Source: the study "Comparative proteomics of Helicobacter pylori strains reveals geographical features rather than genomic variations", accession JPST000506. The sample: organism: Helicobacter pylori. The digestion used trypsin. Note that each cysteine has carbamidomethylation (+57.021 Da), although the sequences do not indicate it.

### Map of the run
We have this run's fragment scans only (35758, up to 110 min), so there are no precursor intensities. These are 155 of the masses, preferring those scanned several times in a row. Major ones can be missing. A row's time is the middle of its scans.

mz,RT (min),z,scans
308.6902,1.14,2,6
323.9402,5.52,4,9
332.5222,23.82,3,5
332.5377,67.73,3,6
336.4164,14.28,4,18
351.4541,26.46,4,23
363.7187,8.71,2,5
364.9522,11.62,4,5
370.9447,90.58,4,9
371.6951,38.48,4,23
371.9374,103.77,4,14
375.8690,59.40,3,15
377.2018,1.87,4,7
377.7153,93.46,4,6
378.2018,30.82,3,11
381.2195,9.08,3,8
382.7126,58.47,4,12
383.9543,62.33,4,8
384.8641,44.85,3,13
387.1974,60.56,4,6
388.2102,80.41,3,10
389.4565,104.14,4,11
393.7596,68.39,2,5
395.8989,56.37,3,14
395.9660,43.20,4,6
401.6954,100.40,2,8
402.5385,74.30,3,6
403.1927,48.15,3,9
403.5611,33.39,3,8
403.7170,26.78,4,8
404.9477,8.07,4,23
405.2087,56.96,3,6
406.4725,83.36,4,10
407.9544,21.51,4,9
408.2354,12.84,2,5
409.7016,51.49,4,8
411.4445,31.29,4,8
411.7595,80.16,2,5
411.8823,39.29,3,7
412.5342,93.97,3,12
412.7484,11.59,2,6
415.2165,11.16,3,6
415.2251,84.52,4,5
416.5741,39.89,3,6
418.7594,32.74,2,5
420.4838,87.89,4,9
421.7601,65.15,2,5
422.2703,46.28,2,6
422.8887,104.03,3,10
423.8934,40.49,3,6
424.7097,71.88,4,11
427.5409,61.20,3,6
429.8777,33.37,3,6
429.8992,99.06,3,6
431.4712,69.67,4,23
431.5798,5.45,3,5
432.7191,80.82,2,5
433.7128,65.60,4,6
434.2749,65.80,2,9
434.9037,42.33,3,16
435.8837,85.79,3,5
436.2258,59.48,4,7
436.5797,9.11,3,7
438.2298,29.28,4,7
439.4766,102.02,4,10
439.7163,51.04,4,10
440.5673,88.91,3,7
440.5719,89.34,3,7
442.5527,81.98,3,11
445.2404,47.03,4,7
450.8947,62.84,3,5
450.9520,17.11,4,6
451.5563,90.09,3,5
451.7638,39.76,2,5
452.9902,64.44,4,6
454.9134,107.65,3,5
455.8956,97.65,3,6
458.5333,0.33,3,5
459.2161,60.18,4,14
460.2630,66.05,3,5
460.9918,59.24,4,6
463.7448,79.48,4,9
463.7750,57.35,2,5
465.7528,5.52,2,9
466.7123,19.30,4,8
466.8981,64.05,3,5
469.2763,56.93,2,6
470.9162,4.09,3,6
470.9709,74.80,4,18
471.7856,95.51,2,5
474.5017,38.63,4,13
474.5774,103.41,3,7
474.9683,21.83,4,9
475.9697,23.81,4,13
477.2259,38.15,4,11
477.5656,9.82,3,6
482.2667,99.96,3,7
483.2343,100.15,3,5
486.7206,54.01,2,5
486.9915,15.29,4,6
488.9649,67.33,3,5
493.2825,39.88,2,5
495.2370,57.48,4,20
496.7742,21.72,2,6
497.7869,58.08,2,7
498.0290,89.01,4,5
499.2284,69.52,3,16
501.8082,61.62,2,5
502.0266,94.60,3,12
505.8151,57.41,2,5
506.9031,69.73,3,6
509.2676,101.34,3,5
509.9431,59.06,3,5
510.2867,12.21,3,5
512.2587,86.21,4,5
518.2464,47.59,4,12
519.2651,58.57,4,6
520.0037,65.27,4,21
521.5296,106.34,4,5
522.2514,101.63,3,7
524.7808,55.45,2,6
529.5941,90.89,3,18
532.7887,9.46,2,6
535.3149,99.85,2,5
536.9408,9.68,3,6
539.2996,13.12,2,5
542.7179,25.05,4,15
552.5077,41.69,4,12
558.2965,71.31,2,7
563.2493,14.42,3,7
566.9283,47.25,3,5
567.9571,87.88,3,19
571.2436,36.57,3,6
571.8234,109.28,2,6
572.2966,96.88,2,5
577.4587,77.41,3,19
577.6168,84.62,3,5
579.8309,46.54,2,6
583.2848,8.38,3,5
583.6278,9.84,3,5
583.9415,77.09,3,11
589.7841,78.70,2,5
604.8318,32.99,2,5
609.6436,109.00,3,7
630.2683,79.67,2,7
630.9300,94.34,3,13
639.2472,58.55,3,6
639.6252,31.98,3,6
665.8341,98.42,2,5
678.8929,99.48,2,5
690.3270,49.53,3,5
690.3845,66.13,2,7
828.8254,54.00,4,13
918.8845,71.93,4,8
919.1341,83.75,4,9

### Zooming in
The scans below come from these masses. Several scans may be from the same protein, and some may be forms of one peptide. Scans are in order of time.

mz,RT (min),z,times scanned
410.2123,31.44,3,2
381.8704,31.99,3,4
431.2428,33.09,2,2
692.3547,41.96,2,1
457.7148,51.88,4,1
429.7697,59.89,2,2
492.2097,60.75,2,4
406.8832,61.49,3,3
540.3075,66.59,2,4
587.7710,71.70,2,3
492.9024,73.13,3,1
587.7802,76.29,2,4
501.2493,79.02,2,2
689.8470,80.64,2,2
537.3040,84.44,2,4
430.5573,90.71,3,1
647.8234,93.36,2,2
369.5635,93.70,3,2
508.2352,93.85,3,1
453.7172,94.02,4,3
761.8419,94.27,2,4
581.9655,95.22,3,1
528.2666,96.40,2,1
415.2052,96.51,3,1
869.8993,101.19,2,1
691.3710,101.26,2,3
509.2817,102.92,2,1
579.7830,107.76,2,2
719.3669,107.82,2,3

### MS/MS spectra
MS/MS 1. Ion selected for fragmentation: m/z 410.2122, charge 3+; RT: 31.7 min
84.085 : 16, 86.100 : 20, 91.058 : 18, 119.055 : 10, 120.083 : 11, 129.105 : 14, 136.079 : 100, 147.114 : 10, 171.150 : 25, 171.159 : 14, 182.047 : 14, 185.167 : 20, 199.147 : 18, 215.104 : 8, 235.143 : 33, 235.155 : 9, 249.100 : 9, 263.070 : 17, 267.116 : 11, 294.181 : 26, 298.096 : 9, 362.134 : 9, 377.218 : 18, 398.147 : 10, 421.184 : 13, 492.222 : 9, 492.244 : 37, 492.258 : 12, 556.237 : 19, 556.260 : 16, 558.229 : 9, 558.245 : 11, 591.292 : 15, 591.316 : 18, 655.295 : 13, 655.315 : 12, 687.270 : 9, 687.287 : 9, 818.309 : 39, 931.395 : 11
Fragment annotation:
m/z 147.114: y1
m/z 421.184: y3
m/z 558.245: y4
m/z 687.287: y5
m/z 931.395: y7
m/z 199.147: b2
m/z 171.150: a2
Match: VVVIMEHCNK
Reliability: 90%
Alternative assignments: nothing close
From: a variant or close relative of Succinyl-CoA:3-ketoacid coenzyme A transferase subunit B (scoB, P56007)

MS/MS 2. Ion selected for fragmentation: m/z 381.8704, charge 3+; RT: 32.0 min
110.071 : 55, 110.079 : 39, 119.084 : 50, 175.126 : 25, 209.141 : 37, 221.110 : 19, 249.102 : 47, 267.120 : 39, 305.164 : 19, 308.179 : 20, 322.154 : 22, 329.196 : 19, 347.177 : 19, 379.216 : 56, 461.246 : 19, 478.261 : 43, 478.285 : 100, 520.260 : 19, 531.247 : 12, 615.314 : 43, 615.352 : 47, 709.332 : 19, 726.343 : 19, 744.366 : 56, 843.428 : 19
Fragment annotation:
m/z 379.216: y3
m/z 478.285: y4
m/z 744.366: y6
m/z 305.164: y2-NH3
m/z 461.246: y4-NH3
m/z 110.071: imm(H)
Match: TQAVEHVGFR
Reliability: 80%
Alternative assignments: another sequence or form (prob. 20%)
From: Outer membrane protein (B0X56_07625, A0ABD6QVE6), if the peptide is right

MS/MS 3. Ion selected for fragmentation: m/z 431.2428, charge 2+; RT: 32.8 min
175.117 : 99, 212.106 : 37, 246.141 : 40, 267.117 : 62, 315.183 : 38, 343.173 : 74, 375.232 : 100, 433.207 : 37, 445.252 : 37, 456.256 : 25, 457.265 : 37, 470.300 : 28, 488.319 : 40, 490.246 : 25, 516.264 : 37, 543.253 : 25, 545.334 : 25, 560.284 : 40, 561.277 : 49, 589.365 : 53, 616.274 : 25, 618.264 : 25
Fragment annotation:
m/z 175.117: y1
m/z 375.232: y3
m/z 488.319: y4
m/z 589.365: y5
m/z 470.300: y4-H2O
Match: GNTTISLR
Reliability: 98%
Alternative assignments: nothing close
From: Urease accessory protein UreD (F7218_02020, A0A7K1NZ25)

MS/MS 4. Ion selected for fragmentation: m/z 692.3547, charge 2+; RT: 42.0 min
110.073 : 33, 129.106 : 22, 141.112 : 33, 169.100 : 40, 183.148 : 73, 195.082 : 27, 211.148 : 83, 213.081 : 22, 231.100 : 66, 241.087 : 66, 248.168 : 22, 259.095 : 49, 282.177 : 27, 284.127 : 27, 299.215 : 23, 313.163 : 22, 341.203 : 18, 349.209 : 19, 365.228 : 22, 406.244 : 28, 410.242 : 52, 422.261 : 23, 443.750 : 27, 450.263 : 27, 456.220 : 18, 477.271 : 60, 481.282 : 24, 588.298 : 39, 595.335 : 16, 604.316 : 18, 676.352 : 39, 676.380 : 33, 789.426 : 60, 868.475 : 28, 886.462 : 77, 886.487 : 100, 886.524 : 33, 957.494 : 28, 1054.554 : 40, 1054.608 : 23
Fragment annotation:
m/z 349.209: y3
m/z 477.271: y5
m/z 676.352: y7
m/z 886.487: y9
m/z 443.750: y9²⁺
m/z 1054.608: y11
m/z 259.095: b2
m/z 588.298: y6-NH3
m/z 868.475: y9-H2O
m/z 241.087: b2-H2O
m/z 231.100: a2
m/z 410.242: int. PLAQ
m/z 481.282: int. PLAQA
Match: EEAPAPLAQAGTTK
Reliability: 90%
Alternative assignments: nothing close
From: Energy transducer TonB (HGK51_06410, A0ABD7CEI9)

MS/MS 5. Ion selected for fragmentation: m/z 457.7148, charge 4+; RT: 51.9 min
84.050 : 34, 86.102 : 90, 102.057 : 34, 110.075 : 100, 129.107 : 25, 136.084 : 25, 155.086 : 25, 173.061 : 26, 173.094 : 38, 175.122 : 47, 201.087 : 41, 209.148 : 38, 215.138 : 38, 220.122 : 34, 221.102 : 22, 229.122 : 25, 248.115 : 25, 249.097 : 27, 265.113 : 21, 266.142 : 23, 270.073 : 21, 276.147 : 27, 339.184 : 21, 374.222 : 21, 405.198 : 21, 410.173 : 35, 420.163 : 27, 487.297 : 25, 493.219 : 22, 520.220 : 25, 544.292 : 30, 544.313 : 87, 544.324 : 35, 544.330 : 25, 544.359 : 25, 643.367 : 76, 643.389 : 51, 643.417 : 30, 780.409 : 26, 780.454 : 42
Fragment annotation:
m/z 175.122: y1
m/z 374.222: y3
m/z 487.297: y4
m/z 544.324: y5
m/z 643.389: y6
m/z 780.454: y7
m/z 201.087: b2
m/z 173.094: a2
m/z 102.057: imm(E)
m/z 110.075: imm(H)
Match: AEIDGDM[+15.9949]GDQHVGLQAR
Reliability: 90%
Alternative assignments: nothing close
From: Protein RecA (recA, P42445)

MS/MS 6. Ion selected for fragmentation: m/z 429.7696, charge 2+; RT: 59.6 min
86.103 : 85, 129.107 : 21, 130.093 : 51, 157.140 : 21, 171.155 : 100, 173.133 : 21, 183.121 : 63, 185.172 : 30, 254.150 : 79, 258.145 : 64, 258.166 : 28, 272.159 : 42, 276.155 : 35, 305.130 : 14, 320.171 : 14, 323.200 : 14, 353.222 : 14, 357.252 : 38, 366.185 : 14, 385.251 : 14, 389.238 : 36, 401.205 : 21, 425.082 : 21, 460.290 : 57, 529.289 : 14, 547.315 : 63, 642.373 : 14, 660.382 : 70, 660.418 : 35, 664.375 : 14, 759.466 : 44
Fragment annotation:
m/z 276.155: y2
m/z 389.238: y3
m/z 547.315: y5
m/z 660.382: y6
m/z 759.466: y7
m/z 258.145: y2-H2O
m/z 529.289: y5-H2O
m/z 642.373: y6-H2O
m/z 254.150: int. ISA-H2O
m/z 272.159: int. ISA
m/z 401.205: int. SAIE
Match: VVISAIEK
Reliability: 99%
Alternative assignments: nothing close
From: Flagellar motor switch protein FliN (fliY, A0AAE7TS21)

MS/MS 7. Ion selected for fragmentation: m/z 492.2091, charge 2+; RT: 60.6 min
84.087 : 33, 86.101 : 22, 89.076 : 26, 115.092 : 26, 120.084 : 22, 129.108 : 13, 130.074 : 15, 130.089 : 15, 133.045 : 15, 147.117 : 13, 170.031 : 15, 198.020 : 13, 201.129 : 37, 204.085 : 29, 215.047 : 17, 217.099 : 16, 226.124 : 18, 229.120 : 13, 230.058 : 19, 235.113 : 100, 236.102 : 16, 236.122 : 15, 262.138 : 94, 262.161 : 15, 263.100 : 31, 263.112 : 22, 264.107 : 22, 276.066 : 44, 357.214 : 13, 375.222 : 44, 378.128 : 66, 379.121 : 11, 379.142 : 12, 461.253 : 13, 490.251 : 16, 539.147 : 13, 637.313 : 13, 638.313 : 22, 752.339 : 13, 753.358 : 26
Fragment annotation:
m/z 262.138: y2
m/z 375.222: y3
m/z 490.251: y4
m/z 637.313: y5
m/z 752.339: y6
m/z 357.214: y3-H2O
m/z 378.128: int. DFD
Match: ACDFDIDK
Reliability: 99%
Alternative assignments: nothing close
From: beta-lactamase (EGW01_02470, A0A3N5D2H5)

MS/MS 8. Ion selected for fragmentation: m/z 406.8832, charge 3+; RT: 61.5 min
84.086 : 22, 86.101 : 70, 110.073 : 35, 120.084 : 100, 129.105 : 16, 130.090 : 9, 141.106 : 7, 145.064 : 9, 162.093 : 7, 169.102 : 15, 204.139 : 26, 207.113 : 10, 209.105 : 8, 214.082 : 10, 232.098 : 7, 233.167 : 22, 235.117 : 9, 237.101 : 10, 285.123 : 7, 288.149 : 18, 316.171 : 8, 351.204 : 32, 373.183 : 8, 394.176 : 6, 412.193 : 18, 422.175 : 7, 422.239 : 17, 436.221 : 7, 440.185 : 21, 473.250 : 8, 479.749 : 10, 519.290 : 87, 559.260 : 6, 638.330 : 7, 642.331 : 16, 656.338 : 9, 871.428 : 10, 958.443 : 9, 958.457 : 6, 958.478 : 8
Fragment annotation:
m/z 351.204: y3
m/z 422.239: y4
m/z 519.290: y5
m/z 871.428: y9
m/z 436.221: y9²⁺
m/z 958.478: y10
m/z 479.749: y10²⁺
m/z 233.167: a2
m/z 373.183: int. PAFG
m/z 110.073: imm(H)
Match: IFSGSAHPAFGK
Reliability: 90%
Alternative assignments: nothing close
From: Ribose-phosphate pyrophosphokinase (prs, P56184)

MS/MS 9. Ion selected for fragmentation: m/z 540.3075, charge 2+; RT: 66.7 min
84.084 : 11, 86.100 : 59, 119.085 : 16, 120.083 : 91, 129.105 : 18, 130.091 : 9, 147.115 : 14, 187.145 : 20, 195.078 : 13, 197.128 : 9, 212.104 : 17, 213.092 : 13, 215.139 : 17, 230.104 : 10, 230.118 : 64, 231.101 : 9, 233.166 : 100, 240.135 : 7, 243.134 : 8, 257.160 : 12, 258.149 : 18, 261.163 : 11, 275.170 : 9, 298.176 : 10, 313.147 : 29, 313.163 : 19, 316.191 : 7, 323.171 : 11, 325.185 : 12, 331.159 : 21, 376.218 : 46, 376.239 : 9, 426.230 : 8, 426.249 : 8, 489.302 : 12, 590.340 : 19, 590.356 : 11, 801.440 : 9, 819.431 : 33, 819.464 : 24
Fragment annotation:
m/z 147.115: y1
m/z 275.170: y2
m/z 376.218: y3
m/z 489.302: y4
m/z 590.356: y5
m/z 819.464: y7
m/z 261.163: b2
m/z 129.105: y1-H2O
m/z 257.160: y2-H2O
m/z 258.149: y2-NH3
m/z 801.440: y7-H2O
m/z 233.166: a2
m/z 187.145: int. IT-CO
m/z 197.128: int. IT-H2O
m/z 215.139: int. IT
m/z 316.191: int. TIT
m/z 86.100: imm(L/I)
m/z 120.083: imm(F)
Match: FITQTITQK
Reliability: 99%
Alternative assignments: nothing close
From: Urease accessory protein UreD (F7218_02020, A0A7K1NZ25)

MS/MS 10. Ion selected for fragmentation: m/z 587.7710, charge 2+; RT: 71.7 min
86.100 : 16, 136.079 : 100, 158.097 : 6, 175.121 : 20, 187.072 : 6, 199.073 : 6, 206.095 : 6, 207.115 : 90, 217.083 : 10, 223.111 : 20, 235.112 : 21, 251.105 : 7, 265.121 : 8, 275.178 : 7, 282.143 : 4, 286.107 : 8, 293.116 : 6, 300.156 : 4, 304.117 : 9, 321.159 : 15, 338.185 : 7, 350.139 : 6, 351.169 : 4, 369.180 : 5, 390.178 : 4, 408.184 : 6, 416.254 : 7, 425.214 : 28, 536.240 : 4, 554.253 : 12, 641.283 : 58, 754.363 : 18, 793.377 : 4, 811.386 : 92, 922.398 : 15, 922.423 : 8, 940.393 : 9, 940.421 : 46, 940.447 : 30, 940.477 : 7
Fragment annotation:
m/z 175.121: y1
m/z 338.185: y2
m/z 425.214: y3
m/z 554.253: y4
m/z 641.283: y5
m/z 754.363: y6
m/z 811.386: y7
m/z 940.447: y8
m/z 235.112: b2
m/z 321.159: y2-NH3
m/z 408.184: y3-NH3
m/z 536.240: y4-H2O
m/z 369.180: y6-NH3²⁺
m/z 793.377: y7-H2O
m/z 922.423: y8-H2O
m/z 207.115: a2
m/z 187.072: int. EG
m/z 217.083: int. SE
m/z 282.143: int. EGL-H2O
m/z 300.156: int. EGL
Match: AYEGLSESYR
Reliability: 99%
Alternative assignments: nothing close
From: beta-lactamase (EGW01_02470, A0A3N5D2H5)

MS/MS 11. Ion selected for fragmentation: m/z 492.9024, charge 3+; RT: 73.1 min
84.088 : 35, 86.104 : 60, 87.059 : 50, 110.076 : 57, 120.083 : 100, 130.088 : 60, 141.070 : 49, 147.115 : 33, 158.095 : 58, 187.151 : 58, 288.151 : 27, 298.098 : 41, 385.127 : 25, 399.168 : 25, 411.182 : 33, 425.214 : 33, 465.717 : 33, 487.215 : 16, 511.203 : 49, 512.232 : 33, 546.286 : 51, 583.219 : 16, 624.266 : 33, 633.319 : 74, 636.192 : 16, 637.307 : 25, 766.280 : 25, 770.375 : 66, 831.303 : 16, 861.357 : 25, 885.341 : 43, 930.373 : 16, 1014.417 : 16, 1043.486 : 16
Fragment annotation:
m/z 147.115: y1
m/z 546.286: y5
m/z 633.319: y6
m/z 770.375: y7
m/z 465.717: y8²⁺
m/z 1043.486: y9
m/z 130.088: y1-NH3
m/z 637.307: y11-H2O²⁺
m/z 158.095: a2
m/z 385.127: int. CHS
m/z 411.182: int. LCH
m/z 120.083: imm(F)
Match: NAFTLCHSDGNIK
Reliability: 99%
Alternative assignments: nothing close
From: Restriction endonuclease (BB468_03785, A0AB36S0W3)

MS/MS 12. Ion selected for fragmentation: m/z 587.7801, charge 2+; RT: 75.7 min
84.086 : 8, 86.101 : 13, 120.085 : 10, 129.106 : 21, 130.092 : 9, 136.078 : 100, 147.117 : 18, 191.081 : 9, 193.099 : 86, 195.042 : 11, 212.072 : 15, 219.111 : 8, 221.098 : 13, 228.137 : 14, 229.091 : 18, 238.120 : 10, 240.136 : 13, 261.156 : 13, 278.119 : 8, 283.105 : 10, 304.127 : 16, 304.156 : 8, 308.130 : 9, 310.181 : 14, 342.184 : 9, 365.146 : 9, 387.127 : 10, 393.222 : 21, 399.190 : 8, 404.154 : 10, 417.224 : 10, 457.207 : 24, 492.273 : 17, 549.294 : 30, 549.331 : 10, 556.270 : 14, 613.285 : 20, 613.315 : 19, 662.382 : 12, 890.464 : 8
Fragment annotation:
m/z 310.181: y2
m/z 457.207: y3
m/z 556.270: y4
m/z 662.382: y6-CH4SO
m/z 193.099: a2
m/z 136.078: imm(Y)
Match: GYNNLGVM[+15.9949]YK
Reliability: 90%
Alternative assignments: nothing close
From: beta-lactamase (EGW01_02470, A0A3N5D2H5)

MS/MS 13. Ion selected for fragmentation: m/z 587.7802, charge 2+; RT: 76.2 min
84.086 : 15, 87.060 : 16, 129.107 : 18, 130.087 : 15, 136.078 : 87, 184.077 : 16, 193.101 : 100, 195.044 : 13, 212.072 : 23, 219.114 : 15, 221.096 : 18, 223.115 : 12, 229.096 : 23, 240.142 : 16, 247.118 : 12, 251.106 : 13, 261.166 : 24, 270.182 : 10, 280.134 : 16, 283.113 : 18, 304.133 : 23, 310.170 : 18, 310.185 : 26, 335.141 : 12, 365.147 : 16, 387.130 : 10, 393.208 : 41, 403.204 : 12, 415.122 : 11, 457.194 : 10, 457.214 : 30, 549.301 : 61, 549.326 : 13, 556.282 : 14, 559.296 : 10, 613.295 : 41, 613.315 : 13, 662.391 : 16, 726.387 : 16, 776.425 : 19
Fragment annotation:
m/z 457.214: y3
m/z 556.282: y4
m/z 613.295: y5
m/z 726.387: y6
m/z 221.096: b2
m/z 335.141: b3
m/z 130.087: y1-NH3
m/z 662.391: y6-CH4SO
m/z 193.101: a2
m/z 270.182: int. LGV
m/z 304.133: int. GVM[+15.9949]
m/z 136.078: imm(Y)
Match: GYNNLGVM[+15.9949]YK
Reliability: 99%
Alternative assignments: nothing close
From: beta-lactamase (EGW01_02470, A0A3N5D2H5)

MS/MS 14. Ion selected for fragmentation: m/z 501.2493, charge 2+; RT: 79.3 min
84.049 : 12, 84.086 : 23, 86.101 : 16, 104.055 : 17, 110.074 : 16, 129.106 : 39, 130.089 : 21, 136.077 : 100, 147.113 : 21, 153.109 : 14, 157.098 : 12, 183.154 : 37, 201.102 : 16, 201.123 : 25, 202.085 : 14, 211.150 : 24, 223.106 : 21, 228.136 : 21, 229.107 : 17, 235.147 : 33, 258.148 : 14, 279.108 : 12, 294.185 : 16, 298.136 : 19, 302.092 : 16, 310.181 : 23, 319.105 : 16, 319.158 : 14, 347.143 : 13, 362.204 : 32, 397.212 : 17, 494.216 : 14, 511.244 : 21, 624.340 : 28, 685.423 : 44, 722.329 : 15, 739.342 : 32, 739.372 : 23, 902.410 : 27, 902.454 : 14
Fragment annotation:
m/z 147.113: y1
m/z 310.181: y2
m/z 397.212: y3
m/z 511.244: y4
m/z 624.340: y5
m/z 739.372: y6
m/z 902.410: y7
m/z 130.089: y1-NH3
m/z 494.216: y4-NH3
m/z 722.329: y6-NH3
m/z 235.147: a2
m/z 136.077: imm(Y)
Match: VYDLNSYK
Reliability: 99%
Alternative assignments: nothing close
From: a variant or close relative of DUF262 domain-containing protein (EC518_04020, A0A438XPN4)

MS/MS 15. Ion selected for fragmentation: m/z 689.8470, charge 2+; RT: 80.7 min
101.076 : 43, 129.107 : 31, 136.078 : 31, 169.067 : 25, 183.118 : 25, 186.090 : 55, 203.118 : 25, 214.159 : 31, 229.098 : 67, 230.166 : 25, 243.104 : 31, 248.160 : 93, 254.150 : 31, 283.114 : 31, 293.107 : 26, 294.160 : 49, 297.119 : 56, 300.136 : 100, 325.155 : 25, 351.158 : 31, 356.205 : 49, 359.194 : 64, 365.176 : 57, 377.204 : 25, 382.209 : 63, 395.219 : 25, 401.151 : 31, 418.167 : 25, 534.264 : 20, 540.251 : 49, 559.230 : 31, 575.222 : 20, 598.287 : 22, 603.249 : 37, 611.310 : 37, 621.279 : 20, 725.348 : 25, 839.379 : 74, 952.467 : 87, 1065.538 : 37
Fragment annotation:
m/z 248.160: y2
m/z 377.204: y3
m/z 611.310: y5
m/z 725.348: y6
m/z 839.379: y7
m/z 952.467: y8
m/z 1065.538: y9
m/z 186.090: b2
m/z 359.194: y3-H2O
m/z 297.119: b3-NH3
m/z 136.078: imm(Y)
Match: ANQLLNNAYETK
Reliability: 99%
Alternative assignments: nothing close
From: 4-hydroxythreonine-4-phosphate dehydrogenase (pdxA, A0ABD7CET5)

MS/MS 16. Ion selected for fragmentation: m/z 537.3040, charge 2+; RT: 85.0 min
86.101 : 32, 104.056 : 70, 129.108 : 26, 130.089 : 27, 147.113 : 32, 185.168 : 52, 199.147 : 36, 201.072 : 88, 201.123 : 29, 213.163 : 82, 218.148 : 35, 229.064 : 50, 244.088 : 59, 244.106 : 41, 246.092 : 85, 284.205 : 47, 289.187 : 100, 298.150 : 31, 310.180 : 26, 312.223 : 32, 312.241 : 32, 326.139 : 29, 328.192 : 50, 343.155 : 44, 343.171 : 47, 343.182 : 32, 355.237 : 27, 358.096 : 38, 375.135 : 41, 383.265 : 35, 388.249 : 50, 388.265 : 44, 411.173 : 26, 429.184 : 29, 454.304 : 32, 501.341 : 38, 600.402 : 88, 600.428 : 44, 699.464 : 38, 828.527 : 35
Fragment annotation:
m/z 147.113: y1
m/z 218.148: y2
m/z 289.187: y3
m/z 388.249: y4
m/z 501.341: y5
m/z 600.402: y6
m/z 699.464: y7
m/z 828.527: y8
m/z 246.092: b2
m/z 375.135: b3
m/z 201.123: y2-NH3
m/z 229.064: b2-NH3
m/z 355.237: int. IVAA
m/z 383.265: int. VIVA
Match: MNEVVIVAAK
Reliability: 99%
Alternative assignments: nothing close
From: a variant or close relative of Acetyl-CoA acetyltransferase (BB406_06735, A0AAE5NZE7)

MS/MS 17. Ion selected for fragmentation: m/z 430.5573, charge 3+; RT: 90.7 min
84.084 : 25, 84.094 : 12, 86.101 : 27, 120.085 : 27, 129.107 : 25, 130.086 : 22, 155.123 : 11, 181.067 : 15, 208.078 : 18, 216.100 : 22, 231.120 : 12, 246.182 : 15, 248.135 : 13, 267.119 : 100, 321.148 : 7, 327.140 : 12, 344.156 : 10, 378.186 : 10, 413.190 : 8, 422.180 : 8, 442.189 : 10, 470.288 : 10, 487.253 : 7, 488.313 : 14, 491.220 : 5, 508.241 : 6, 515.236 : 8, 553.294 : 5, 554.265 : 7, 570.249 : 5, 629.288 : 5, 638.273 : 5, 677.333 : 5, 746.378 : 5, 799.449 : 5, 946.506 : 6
Fragment annotation: -
Match: not identified

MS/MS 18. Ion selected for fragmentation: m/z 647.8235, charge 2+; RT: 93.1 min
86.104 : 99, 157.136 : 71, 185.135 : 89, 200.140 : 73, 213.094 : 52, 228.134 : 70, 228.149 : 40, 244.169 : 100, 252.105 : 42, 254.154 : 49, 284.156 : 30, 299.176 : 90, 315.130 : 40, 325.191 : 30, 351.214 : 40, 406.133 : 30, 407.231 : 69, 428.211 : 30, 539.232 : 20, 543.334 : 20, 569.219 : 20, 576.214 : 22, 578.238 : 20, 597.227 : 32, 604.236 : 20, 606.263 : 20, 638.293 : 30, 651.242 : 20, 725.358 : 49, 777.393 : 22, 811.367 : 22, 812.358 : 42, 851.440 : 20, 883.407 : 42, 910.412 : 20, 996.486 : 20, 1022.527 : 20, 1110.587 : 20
Fragment annotation:
m/z 244.169: y2
m/z 407.231: y3
m/z 638.293: y5
m/z 812.358: y7
m/z 883.407: y8
m/z 996.486: y9
m/z 299.176: b3
m/z 157.136: a2
Match: AINLASSCAYPK
Reliability: 99%
Alternative assignments: nothing close
From: GDP-L-fucose synthase (fcl, A0A1A9H713)

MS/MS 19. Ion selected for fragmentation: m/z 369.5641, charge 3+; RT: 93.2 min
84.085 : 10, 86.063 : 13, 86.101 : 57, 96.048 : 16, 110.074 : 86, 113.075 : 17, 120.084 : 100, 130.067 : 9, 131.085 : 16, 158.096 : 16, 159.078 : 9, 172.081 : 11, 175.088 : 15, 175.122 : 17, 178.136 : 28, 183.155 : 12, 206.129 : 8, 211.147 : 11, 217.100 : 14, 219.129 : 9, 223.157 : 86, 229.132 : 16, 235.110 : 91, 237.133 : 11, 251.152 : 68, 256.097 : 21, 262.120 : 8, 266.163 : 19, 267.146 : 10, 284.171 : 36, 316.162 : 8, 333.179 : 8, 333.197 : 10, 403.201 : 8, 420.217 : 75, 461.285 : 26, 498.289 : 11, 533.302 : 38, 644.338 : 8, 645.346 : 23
Fragment annotation:
m/z 175.122: y1
m/z 420.217: y4
m/z 533.302: y5
m/z 251.152: b2
m/z 461.285: b4
m/z 229.132: y2-NH3
m/z 316.162: y3-NH3
m/z 223.157: a2
Match: HIPIIISSAR
Reliability: 99%
Alternative assignments: nothing close
From: Transcriptional regulatory protein ArsR (arsR, O24973)

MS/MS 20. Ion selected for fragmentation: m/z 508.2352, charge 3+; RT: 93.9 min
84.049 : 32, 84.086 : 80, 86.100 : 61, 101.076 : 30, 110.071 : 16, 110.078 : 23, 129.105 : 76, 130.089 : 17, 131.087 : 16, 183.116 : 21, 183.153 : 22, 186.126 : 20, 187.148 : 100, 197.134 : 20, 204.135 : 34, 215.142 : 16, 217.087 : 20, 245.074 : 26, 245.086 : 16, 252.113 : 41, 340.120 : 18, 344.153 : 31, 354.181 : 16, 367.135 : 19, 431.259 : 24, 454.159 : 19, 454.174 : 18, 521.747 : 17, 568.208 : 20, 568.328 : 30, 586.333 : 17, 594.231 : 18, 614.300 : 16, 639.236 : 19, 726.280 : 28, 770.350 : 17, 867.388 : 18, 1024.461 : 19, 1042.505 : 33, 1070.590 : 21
Fragment annotation:
m/z 245.074: b2
m/z 130.089: y1-NH3
Match: DEVVVCGGVENMSK
Reliability: 60%
Alternative assignments: another sequence or form (prob. 40%)
From: a variant or close relative of Acetyl-CoA acetyltransferase (BB406_06735, A0AAE5NZE7), if the peptide is right

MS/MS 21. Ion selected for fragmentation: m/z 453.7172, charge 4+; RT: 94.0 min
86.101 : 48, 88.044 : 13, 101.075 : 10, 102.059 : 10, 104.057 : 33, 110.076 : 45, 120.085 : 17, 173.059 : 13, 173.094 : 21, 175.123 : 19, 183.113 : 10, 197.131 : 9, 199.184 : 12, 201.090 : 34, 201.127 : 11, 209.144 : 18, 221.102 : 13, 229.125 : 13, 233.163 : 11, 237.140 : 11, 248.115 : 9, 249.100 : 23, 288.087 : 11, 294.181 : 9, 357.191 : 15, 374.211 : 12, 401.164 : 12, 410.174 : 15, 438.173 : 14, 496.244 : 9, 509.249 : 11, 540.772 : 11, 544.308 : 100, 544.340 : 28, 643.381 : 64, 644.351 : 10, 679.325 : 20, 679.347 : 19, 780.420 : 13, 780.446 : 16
Against scan 5, this peptide measures about 15.99 Da lighter. The peaks in common include scan 5's b2, y6 and y7.
Fragment annotation:
m/z 374.211: y3
m/z 544.308: y5
m/z 643.381: y6
m/z 780.446: y7
m/z 540.772: y10²⁺
m/z 201.090: b2
m/z 229.125: y2-NH3
m/z 357.191: y3-NH3
m/z 173.094: a2
m/z 401.164: int. IDGD
Match: AEIDGDMGDQHVGLQAR
Reliability: 90%
Alternative assignments: nothing close
From: Protein RecA (recA, P42445)

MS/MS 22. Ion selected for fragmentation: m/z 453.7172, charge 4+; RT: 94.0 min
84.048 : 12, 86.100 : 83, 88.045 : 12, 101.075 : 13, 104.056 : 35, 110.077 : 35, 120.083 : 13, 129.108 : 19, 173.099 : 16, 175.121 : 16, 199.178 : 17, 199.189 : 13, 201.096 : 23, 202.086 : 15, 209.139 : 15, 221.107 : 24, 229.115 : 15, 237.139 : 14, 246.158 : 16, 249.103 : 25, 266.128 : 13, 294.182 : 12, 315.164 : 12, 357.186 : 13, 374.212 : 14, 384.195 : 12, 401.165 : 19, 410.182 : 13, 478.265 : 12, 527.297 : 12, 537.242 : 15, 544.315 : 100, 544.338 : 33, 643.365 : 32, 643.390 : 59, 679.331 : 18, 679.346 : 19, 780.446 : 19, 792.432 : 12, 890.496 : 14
Same precursor as scan 21 and at about the same time. The peaks in common include scan 21's y3, y5, y6 and y7.
Fragment annotation:
m/z 175.121: y1
m/z 246.158: y2
m/z 374.212: y3
m/z 544.315: y5
m/z 643.390: y6
m/z 780.446: y7
m/z 357.186: y3-NH3
m/z 527.297: y5-NH3
m/z 401.165: int. IDGD
Match: AEIDGDMGDQHVGLQAR
Reliability: 90%
Alternative assignments: nothing close
From: Protein RecA (recA, P42445)

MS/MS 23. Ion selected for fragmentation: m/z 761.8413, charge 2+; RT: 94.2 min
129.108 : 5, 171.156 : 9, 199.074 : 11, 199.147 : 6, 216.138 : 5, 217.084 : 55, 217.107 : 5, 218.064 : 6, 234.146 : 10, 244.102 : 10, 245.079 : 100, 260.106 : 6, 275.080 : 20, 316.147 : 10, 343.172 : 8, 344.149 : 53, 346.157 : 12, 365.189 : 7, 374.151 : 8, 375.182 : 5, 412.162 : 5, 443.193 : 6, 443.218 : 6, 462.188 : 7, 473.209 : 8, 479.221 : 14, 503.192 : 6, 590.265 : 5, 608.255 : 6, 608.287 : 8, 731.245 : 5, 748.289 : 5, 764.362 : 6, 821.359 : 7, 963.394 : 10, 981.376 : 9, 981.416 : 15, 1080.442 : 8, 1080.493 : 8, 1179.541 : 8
Fragment annotation:
m/z 234.146: y2
m/z 365.189: y3
m/z 608.287: y5
m/z 764.362: y7
m/z 981.416: y9
m/z 1080.493: y10
m/z 1179.541: y11
m/z 245.079: b2
m/z 344.149: b3
m/z 443.218: b4
m/z 216.138: y2-H2O
m/z 590.265: y5-H2O
m/z 963.394: y9-H2O
m/z 217.084: a2
m/z 316.147: a3
m/z 199.147: int. VV
m/z 260.106: int. VC
m/z 374.151: int. VCGG
Match: DEVVVCGGVENMSK
Reliability: 99%
Alternative assignments: nothing close
From: a variant or close relative of Acetyl-CoA acetyltransferase (BB406_06735, A0AAE5NZE7)

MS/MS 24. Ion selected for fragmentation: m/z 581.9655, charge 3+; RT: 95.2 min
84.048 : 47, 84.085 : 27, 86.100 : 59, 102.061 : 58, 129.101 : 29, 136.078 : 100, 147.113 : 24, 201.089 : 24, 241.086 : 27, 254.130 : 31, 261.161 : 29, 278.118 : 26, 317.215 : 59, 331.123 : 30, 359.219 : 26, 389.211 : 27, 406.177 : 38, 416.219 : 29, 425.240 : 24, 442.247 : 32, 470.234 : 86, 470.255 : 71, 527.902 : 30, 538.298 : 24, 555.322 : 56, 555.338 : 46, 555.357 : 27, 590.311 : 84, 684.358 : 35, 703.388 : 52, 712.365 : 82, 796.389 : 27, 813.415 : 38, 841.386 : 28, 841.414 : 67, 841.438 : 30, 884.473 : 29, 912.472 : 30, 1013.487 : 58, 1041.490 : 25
Fragment annotation:
m/z 147.113: y1
m/z 317.215: y3
m/z 590.311: y6
m/z 703.388: y7
m/z 136.078: b2²⁺
m/z 470.255: b4
m/z 712.365: b6
m/z 841.414: b7
m/z 912.472: b8
m/z 1041.490: b9
m/z 129.101: y1-H2O
m/z 442.247: a4
m/z 813.415: a7
m/z 331.123: int. GTDG
Match: RNAQIEEAELGTDGIK
Reliability: 99%
Alternative assignments: nothing close
From: Antibiotic ABC transporter permease (BB468_02150, A0AB36S1F0)

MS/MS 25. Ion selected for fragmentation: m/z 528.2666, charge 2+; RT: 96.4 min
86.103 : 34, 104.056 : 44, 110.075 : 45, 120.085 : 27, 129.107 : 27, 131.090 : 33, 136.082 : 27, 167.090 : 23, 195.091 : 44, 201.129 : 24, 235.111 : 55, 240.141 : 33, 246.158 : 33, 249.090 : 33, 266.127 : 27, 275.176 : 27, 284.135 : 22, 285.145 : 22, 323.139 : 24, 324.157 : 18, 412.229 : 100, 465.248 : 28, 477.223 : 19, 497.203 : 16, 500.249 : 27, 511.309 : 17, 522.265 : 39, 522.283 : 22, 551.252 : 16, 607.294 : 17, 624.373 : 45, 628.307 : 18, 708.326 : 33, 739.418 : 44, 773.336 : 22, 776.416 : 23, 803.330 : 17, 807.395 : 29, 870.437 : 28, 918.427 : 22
Fragment annotation:
m/z 275.176: y3
m/z 412.229: y4
m/z 511.309: y5
m/z 624.373: y6
m/z 739.418: y7
m/z 870.437: y8
m/z 266.127: int. HGA
m/z 465.248: int. DLVH
Match: GGAMDLVHGAK
Reliability: 99%
Alternative assignments: nothing close
From: Succinyl-CoA:3-ketoacid coenzyme A transferase subunit B (scoB, P56007)

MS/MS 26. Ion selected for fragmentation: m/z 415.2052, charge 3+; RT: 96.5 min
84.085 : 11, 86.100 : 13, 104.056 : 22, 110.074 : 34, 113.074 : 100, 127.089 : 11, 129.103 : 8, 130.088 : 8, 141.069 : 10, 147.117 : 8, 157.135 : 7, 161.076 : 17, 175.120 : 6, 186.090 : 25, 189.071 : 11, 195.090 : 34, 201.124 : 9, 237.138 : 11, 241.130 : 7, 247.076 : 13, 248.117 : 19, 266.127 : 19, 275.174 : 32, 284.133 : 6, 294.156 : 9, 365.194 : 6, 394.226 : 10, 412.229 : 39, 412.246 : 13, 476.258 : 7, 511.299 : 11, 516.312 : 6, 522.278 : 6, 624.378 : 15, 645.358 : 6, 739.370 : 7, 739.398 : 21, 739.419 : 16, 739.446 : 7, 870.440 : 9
Against scan 25, this peptide measures about 188.08 Da heavier. The peaks in common include that scan's y3, y4, y5, y6, y7 and y8.
Fragment annotation:
m/z 275.174: y3
m/z 412.229: y4
m/z 511.299: y5
m/z 624.378: y6
m/z 739.419: y7
m/z 870.440: y8
m/z 189.071: b2
m/z 129.103: y1-H2O
m/z 130.088: y1-NH3
m/z 201.124: y2-NH3
m/z 161.076: a2
m/z 266.127: int. HGA
m/z 294.156: int. VHG
m/z 365.194: int. VHGA
m/z 104.056: imm(M)
m/z 110.074: imm(H)
Match: GMGGAMDLVHGAK
Reliability: 99%
Alternative assignments: nothing close
From: Succinyl-CoA:3-ketoacid coenzyme A transferase subunit B (scoB, P56007)

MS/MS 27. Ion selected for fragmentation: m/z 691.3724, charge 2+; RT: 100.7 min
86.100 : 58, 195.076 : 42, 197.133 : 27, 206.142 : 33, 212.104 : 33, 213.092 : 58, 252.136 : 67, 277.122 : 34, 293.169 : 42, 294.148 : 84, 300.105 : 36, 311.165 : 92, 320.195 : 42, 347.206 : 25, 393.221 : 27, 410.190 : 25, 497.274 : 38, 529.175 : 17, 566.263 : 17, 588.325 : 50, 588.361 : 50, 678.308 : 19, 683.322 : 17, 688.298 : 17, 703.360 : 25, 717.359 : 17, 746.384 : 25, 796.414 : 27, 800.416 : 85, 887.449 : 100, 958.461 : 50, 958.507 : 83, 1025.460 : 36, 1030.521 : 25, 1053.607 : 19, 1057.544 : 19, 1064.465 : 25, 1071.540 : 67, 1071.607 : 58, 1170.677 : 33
Fragment annotation:
m/z 703.360: y7
m/z 800.416: y8
m/z 887.449: y9
m/z 958.507: y10
m/z 212.104: b2
m/z 311.165: b3
m/z 195.076: b2-NH3
m/z 294.148: b3-NH3
Match: NPVIASPDVGGVTR
Reliability: 90%
Alternative assignments: nothing close
From: Ribose-phosphate pyrophosphokinase (prs, P56184)

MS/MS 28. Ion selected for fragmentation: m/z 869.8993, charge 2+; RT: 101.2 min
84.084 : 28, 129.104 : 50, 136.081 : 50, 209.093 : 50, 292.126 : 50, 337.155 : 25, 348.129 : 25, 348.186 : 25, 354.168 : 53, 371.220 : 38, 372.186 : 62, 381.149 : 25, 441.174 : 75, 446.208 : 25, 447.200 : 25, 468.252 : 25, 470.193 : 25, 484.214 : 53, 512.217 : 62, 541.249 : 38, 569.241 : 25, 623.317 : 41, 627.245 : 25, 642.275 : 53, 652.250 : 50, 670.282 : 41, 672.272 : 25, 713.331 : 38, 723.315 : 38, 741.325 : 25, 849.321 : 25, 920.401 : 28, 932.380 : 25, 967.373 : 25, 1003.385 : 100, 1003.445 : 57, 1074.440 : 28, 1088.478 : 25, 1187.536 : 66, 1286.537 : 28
Fragment annotation:
m/z 623.317: y5
m/z 512.217: b5
m/z 569.241: b6
m/z 670.282: b7
m/z 741.325: b8
m/z 1187.536: b12
m/z 129.104: y1-H2O
m/z 372.186: y3-NH3
m/z 723.315: b8-H2O
m/z 713.331: a8
m/z 441.174: int. STDH
Match: ASTDHGTAFDIAYQNK
Reliability: 90%
Alternative assignments: nothing close
From: 4-hydroxythreonine-4-phosphate dehydrogenase (pdxA, A0ABD7CET5)

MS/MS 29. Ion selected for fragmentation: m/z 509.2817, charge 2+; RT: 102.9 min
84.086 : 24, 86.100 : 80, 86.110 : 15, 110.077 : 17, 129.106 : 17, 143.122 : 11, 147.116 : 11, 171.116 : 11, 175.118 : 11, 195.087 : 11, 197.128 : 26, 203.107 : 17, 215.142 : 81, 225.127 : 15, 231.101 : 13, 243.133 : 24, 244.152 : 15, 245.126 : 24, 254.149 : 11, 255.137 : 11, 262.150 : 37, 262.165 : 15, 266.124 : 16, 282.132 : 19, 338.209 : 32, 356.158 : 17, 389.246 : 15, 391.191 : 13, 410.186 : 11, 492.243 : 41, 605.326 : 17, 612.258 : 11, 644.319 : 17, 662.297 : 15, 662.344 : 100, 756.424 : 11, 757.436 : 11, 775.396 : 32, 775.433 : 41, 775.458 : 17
Fragment annotation:
m/z 175.118: y1
m/z 262.150: y2
m/z 391.191: y3
m/z 492.243: y4
m/z 605.326: y5
m/z 662.344: y6
m/z 775.433: y7
m/z 243.133: b2
m/z 245.126: y2-NH3
m/z 338.209: b3-H2O
Match: EILGITESR
Reliability: 99%
Alternative assignments: nothing close
From: RNA polymerase sigma factor FliA (HK440_02960, A0AAE7ANX7)

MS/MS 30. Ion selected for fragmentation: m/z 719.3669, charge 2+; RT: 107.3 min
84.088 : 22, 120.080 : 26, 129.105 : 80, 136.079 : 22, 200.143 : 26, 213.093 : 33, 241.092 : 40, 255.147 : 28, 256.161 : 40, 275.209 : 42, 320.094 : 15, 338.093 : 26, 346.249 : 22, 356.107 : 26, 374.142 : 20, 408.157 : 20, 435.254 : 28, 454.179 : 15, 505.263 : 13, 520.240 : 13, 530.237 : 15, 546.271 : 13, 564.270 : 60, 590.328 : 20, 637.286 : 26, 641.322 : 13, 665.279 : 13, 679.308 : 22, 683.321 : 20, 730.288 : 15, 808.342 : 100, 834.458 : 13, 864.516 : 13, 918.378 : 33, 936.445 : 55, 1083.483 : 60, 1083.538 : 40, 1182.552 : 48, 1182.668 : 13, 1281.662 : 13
Fragment annotation:
m/z 564.270: y4
m/z 679.308: y5
m/z 808.342: y6
m/z 936.445: y7
m/z 1083.483: y8
m/z 1182.552: y9
m/z 1281.662: y10
m/z 641.322: y10²⁺
m/z 256.161: b3
m/z 255.147: y2-NH3
m/z 546.271: y4-H2O
m/z 520.240: int. FKED
m/z 120.080: imm(F)
Match: GVVVFKEDEYPR
Reliability: 99%
Alternative assignments: nothing close
From: Acetyl-CoA acetyltransferase (BB406_06735, A0AAE5NZE7)

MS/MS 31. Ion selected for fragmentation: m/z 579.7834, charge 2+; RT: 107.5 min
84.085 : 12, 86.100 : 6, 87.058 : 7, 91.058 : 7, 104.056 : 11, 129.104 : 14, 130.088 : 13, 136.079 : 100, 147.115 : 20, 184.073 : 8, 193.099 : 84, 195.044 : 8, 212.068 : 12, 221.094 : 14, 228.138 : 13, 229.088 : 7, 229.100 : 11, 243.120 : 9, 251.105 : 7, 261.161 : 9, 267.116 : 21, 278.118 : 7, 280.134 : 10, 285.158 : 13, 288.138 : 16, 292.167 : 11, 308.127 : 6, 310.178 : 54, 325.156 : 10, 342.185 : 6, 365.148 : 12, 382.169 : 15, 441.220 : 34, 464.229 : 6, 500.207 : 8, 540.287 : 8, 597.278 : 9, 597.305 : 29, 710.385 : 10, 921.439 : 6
Compared with scan 12, this peptide measures about 15.99 Da lighter. Shared peaks include scan 12's y2. Moved by the same mass: scan 12's y3 to 441.220, y4 to 540.287.
Fragment annotation:
m/z 147.115: y1
m/z 310.178: y2
m/z 441.220: y3
m/z 540.287: y4
m/z 597.305: y5
m/z 710.385: y6
m/z 221.094: b2
m/z 129.104: y1-H2O
m/z 130.088: y1-NH3
m/z 292.167: y2-H2O
m/z 921.439: y8-NH3
m/z 193.099: a2
m/z 228.138: int. NL
m/z 278.118: int. YN
m/z 285.158: int. NLG
m/z 288.138: int. GVM
m/z 104.056: imm(M)
m/z 136.079: imm(Y)
Match: GYNNLGVMYK
Reliability: 99%
Alternative assignments: nothing close
From: beta-lactamase (EGW01_02470, A0A3N5D2H5)

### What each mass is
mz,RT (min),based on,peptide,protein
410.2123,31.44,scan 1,VVVIMEHCNK,a variant or close relative of scoB
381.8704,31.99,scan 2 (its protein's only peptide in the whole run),TQAVEHVGFR (uncertain),"Outer membrane protein (A0ABD6QVE6), if the peptide is right (rests on one peptide)"
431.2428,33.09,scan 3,GNTTISLR,Urease accessory protein UreD (A0A7K1NZ25)
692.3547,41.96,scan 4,EEAPAPLAQAGTTK,Energy transducer TonB (A0ABD7CEI9)
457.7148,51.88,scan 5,AEIDGDM[+15.9949]GDQHVGLQAR,recA
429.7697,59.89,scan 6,VVISAIEK,fliY
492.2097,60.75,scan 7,ACDFDIDK,beta-lactamase (A0A3N5D2H5)
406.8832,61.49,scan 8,IFSGSAHPAFGK,prs
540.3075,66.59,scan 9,FITQTITQK,Urease accessory protein UreD (A0A7K1NZ25)
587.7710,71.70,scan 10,AYEGLSESYR,beta-lactamase (A0A3N5D2H5)
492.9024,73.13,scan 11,NAFTLCHSDGNIK,Restriction endonuclease (A0AB36S0W3)
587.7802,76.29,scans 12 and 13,GYNNLGVM[+15.9949]YK,beta-lactamase (A0A3N5D2H5)
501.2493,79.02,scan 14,VYDLNSYK,a variant or close relative of DUF262 domain-containing protein (A0A438XPN4)
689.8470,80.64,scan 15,ANQLLNNAYETK,pdxA
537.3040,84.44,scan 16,MNEVVIVAAK,a variant or close relative of Acetyl-CoA acetyltransferase (A0AAE5NZE7)
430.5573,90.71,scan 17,unlabelled,-
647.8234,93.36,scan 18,AINLASSCAYPK,fcl
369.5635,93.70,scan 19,HIPIIISSAR,arsR
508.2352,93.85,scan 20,DEVVVCGGVENMSK (uncertain),"a variant or close relative of Acetyl-CoA acetyltransferase (A0AAE5NZE7), if the peptide is right"
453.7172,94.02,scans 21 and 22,AEIDGDMGDQHVGLQAR,recA
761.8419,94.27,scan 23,DEVVVCGGVENMSK,a variant or close relative of Acetyl-CoA acetyltransferase (A0AAE5NZE7)
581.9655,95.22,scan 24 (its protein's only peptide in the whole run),RNAQIEEAELGTDGIK,Antibiotic ABC transporter permease (A0AB36S1F0) (rests on one peptide)
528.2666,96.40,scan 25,GGAMDLVHGAK,scoB
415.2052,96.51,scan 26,GMGGAMDLVHGAK,scoB
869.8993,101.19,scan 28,ASTDHGTAFDIAYQNK,pdxA
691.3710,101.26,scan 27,NPVIASPDVGGVTR,prs
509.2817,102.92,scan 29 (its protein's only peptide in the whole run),EILGITESR,RNA polymerase sigma factor FliA (A0AAE7ANX7) (rests on one peptide)
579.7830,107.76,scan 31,GYNNLGVMYK,beta-lactamase (A0A3N5D2H5)
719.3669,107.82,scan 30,GVVVFKEDEYPR,Acetyl-CoA acetyltransferase (A0AAE5NZE7)

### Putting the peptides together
- Scans 1, 25 and 26: 3 peptides of Succinyl-CoA:3-ketoacid coenzyme A transferase subunit B (scoB, P56007) or of its close relatives.
- Scans 3 and 9: 2 peptides of Urease accessory protein UreD (F7218_02020, A0A7K1NZ25). These scans cover residues 124-131 and 256-264 of its 265 residues.
- Scans 7, 10, 12, 13 and 31: 3 peptides of beta-lactamase (EGW01_02470, A0A3N5D2H5). These scans cover residues 100-109, 211-220 and 239-246 of its 256 residues.
- Scans 8 and 27: 2 peptides of Ribose-phosphate pyrophosphokinase (prs, P56184). These scans cover residues 15-26 and 171-184 of its 318 residues.
- Scans 15 and 28: 2 peptides of 4-hydroxythreonine-4-phosphate dehydrogenase (pdxA, A0ABD7CET5). These scans cover residues 46-57 and 278-293 of its 307 residues.
- Scans 16, 23 and 30: 3 peptides of Acetyl-CoA acetyltransferase (BB406_06735, A0AAE5NZE7) or of its close relatives. Scan 20 may belong here too.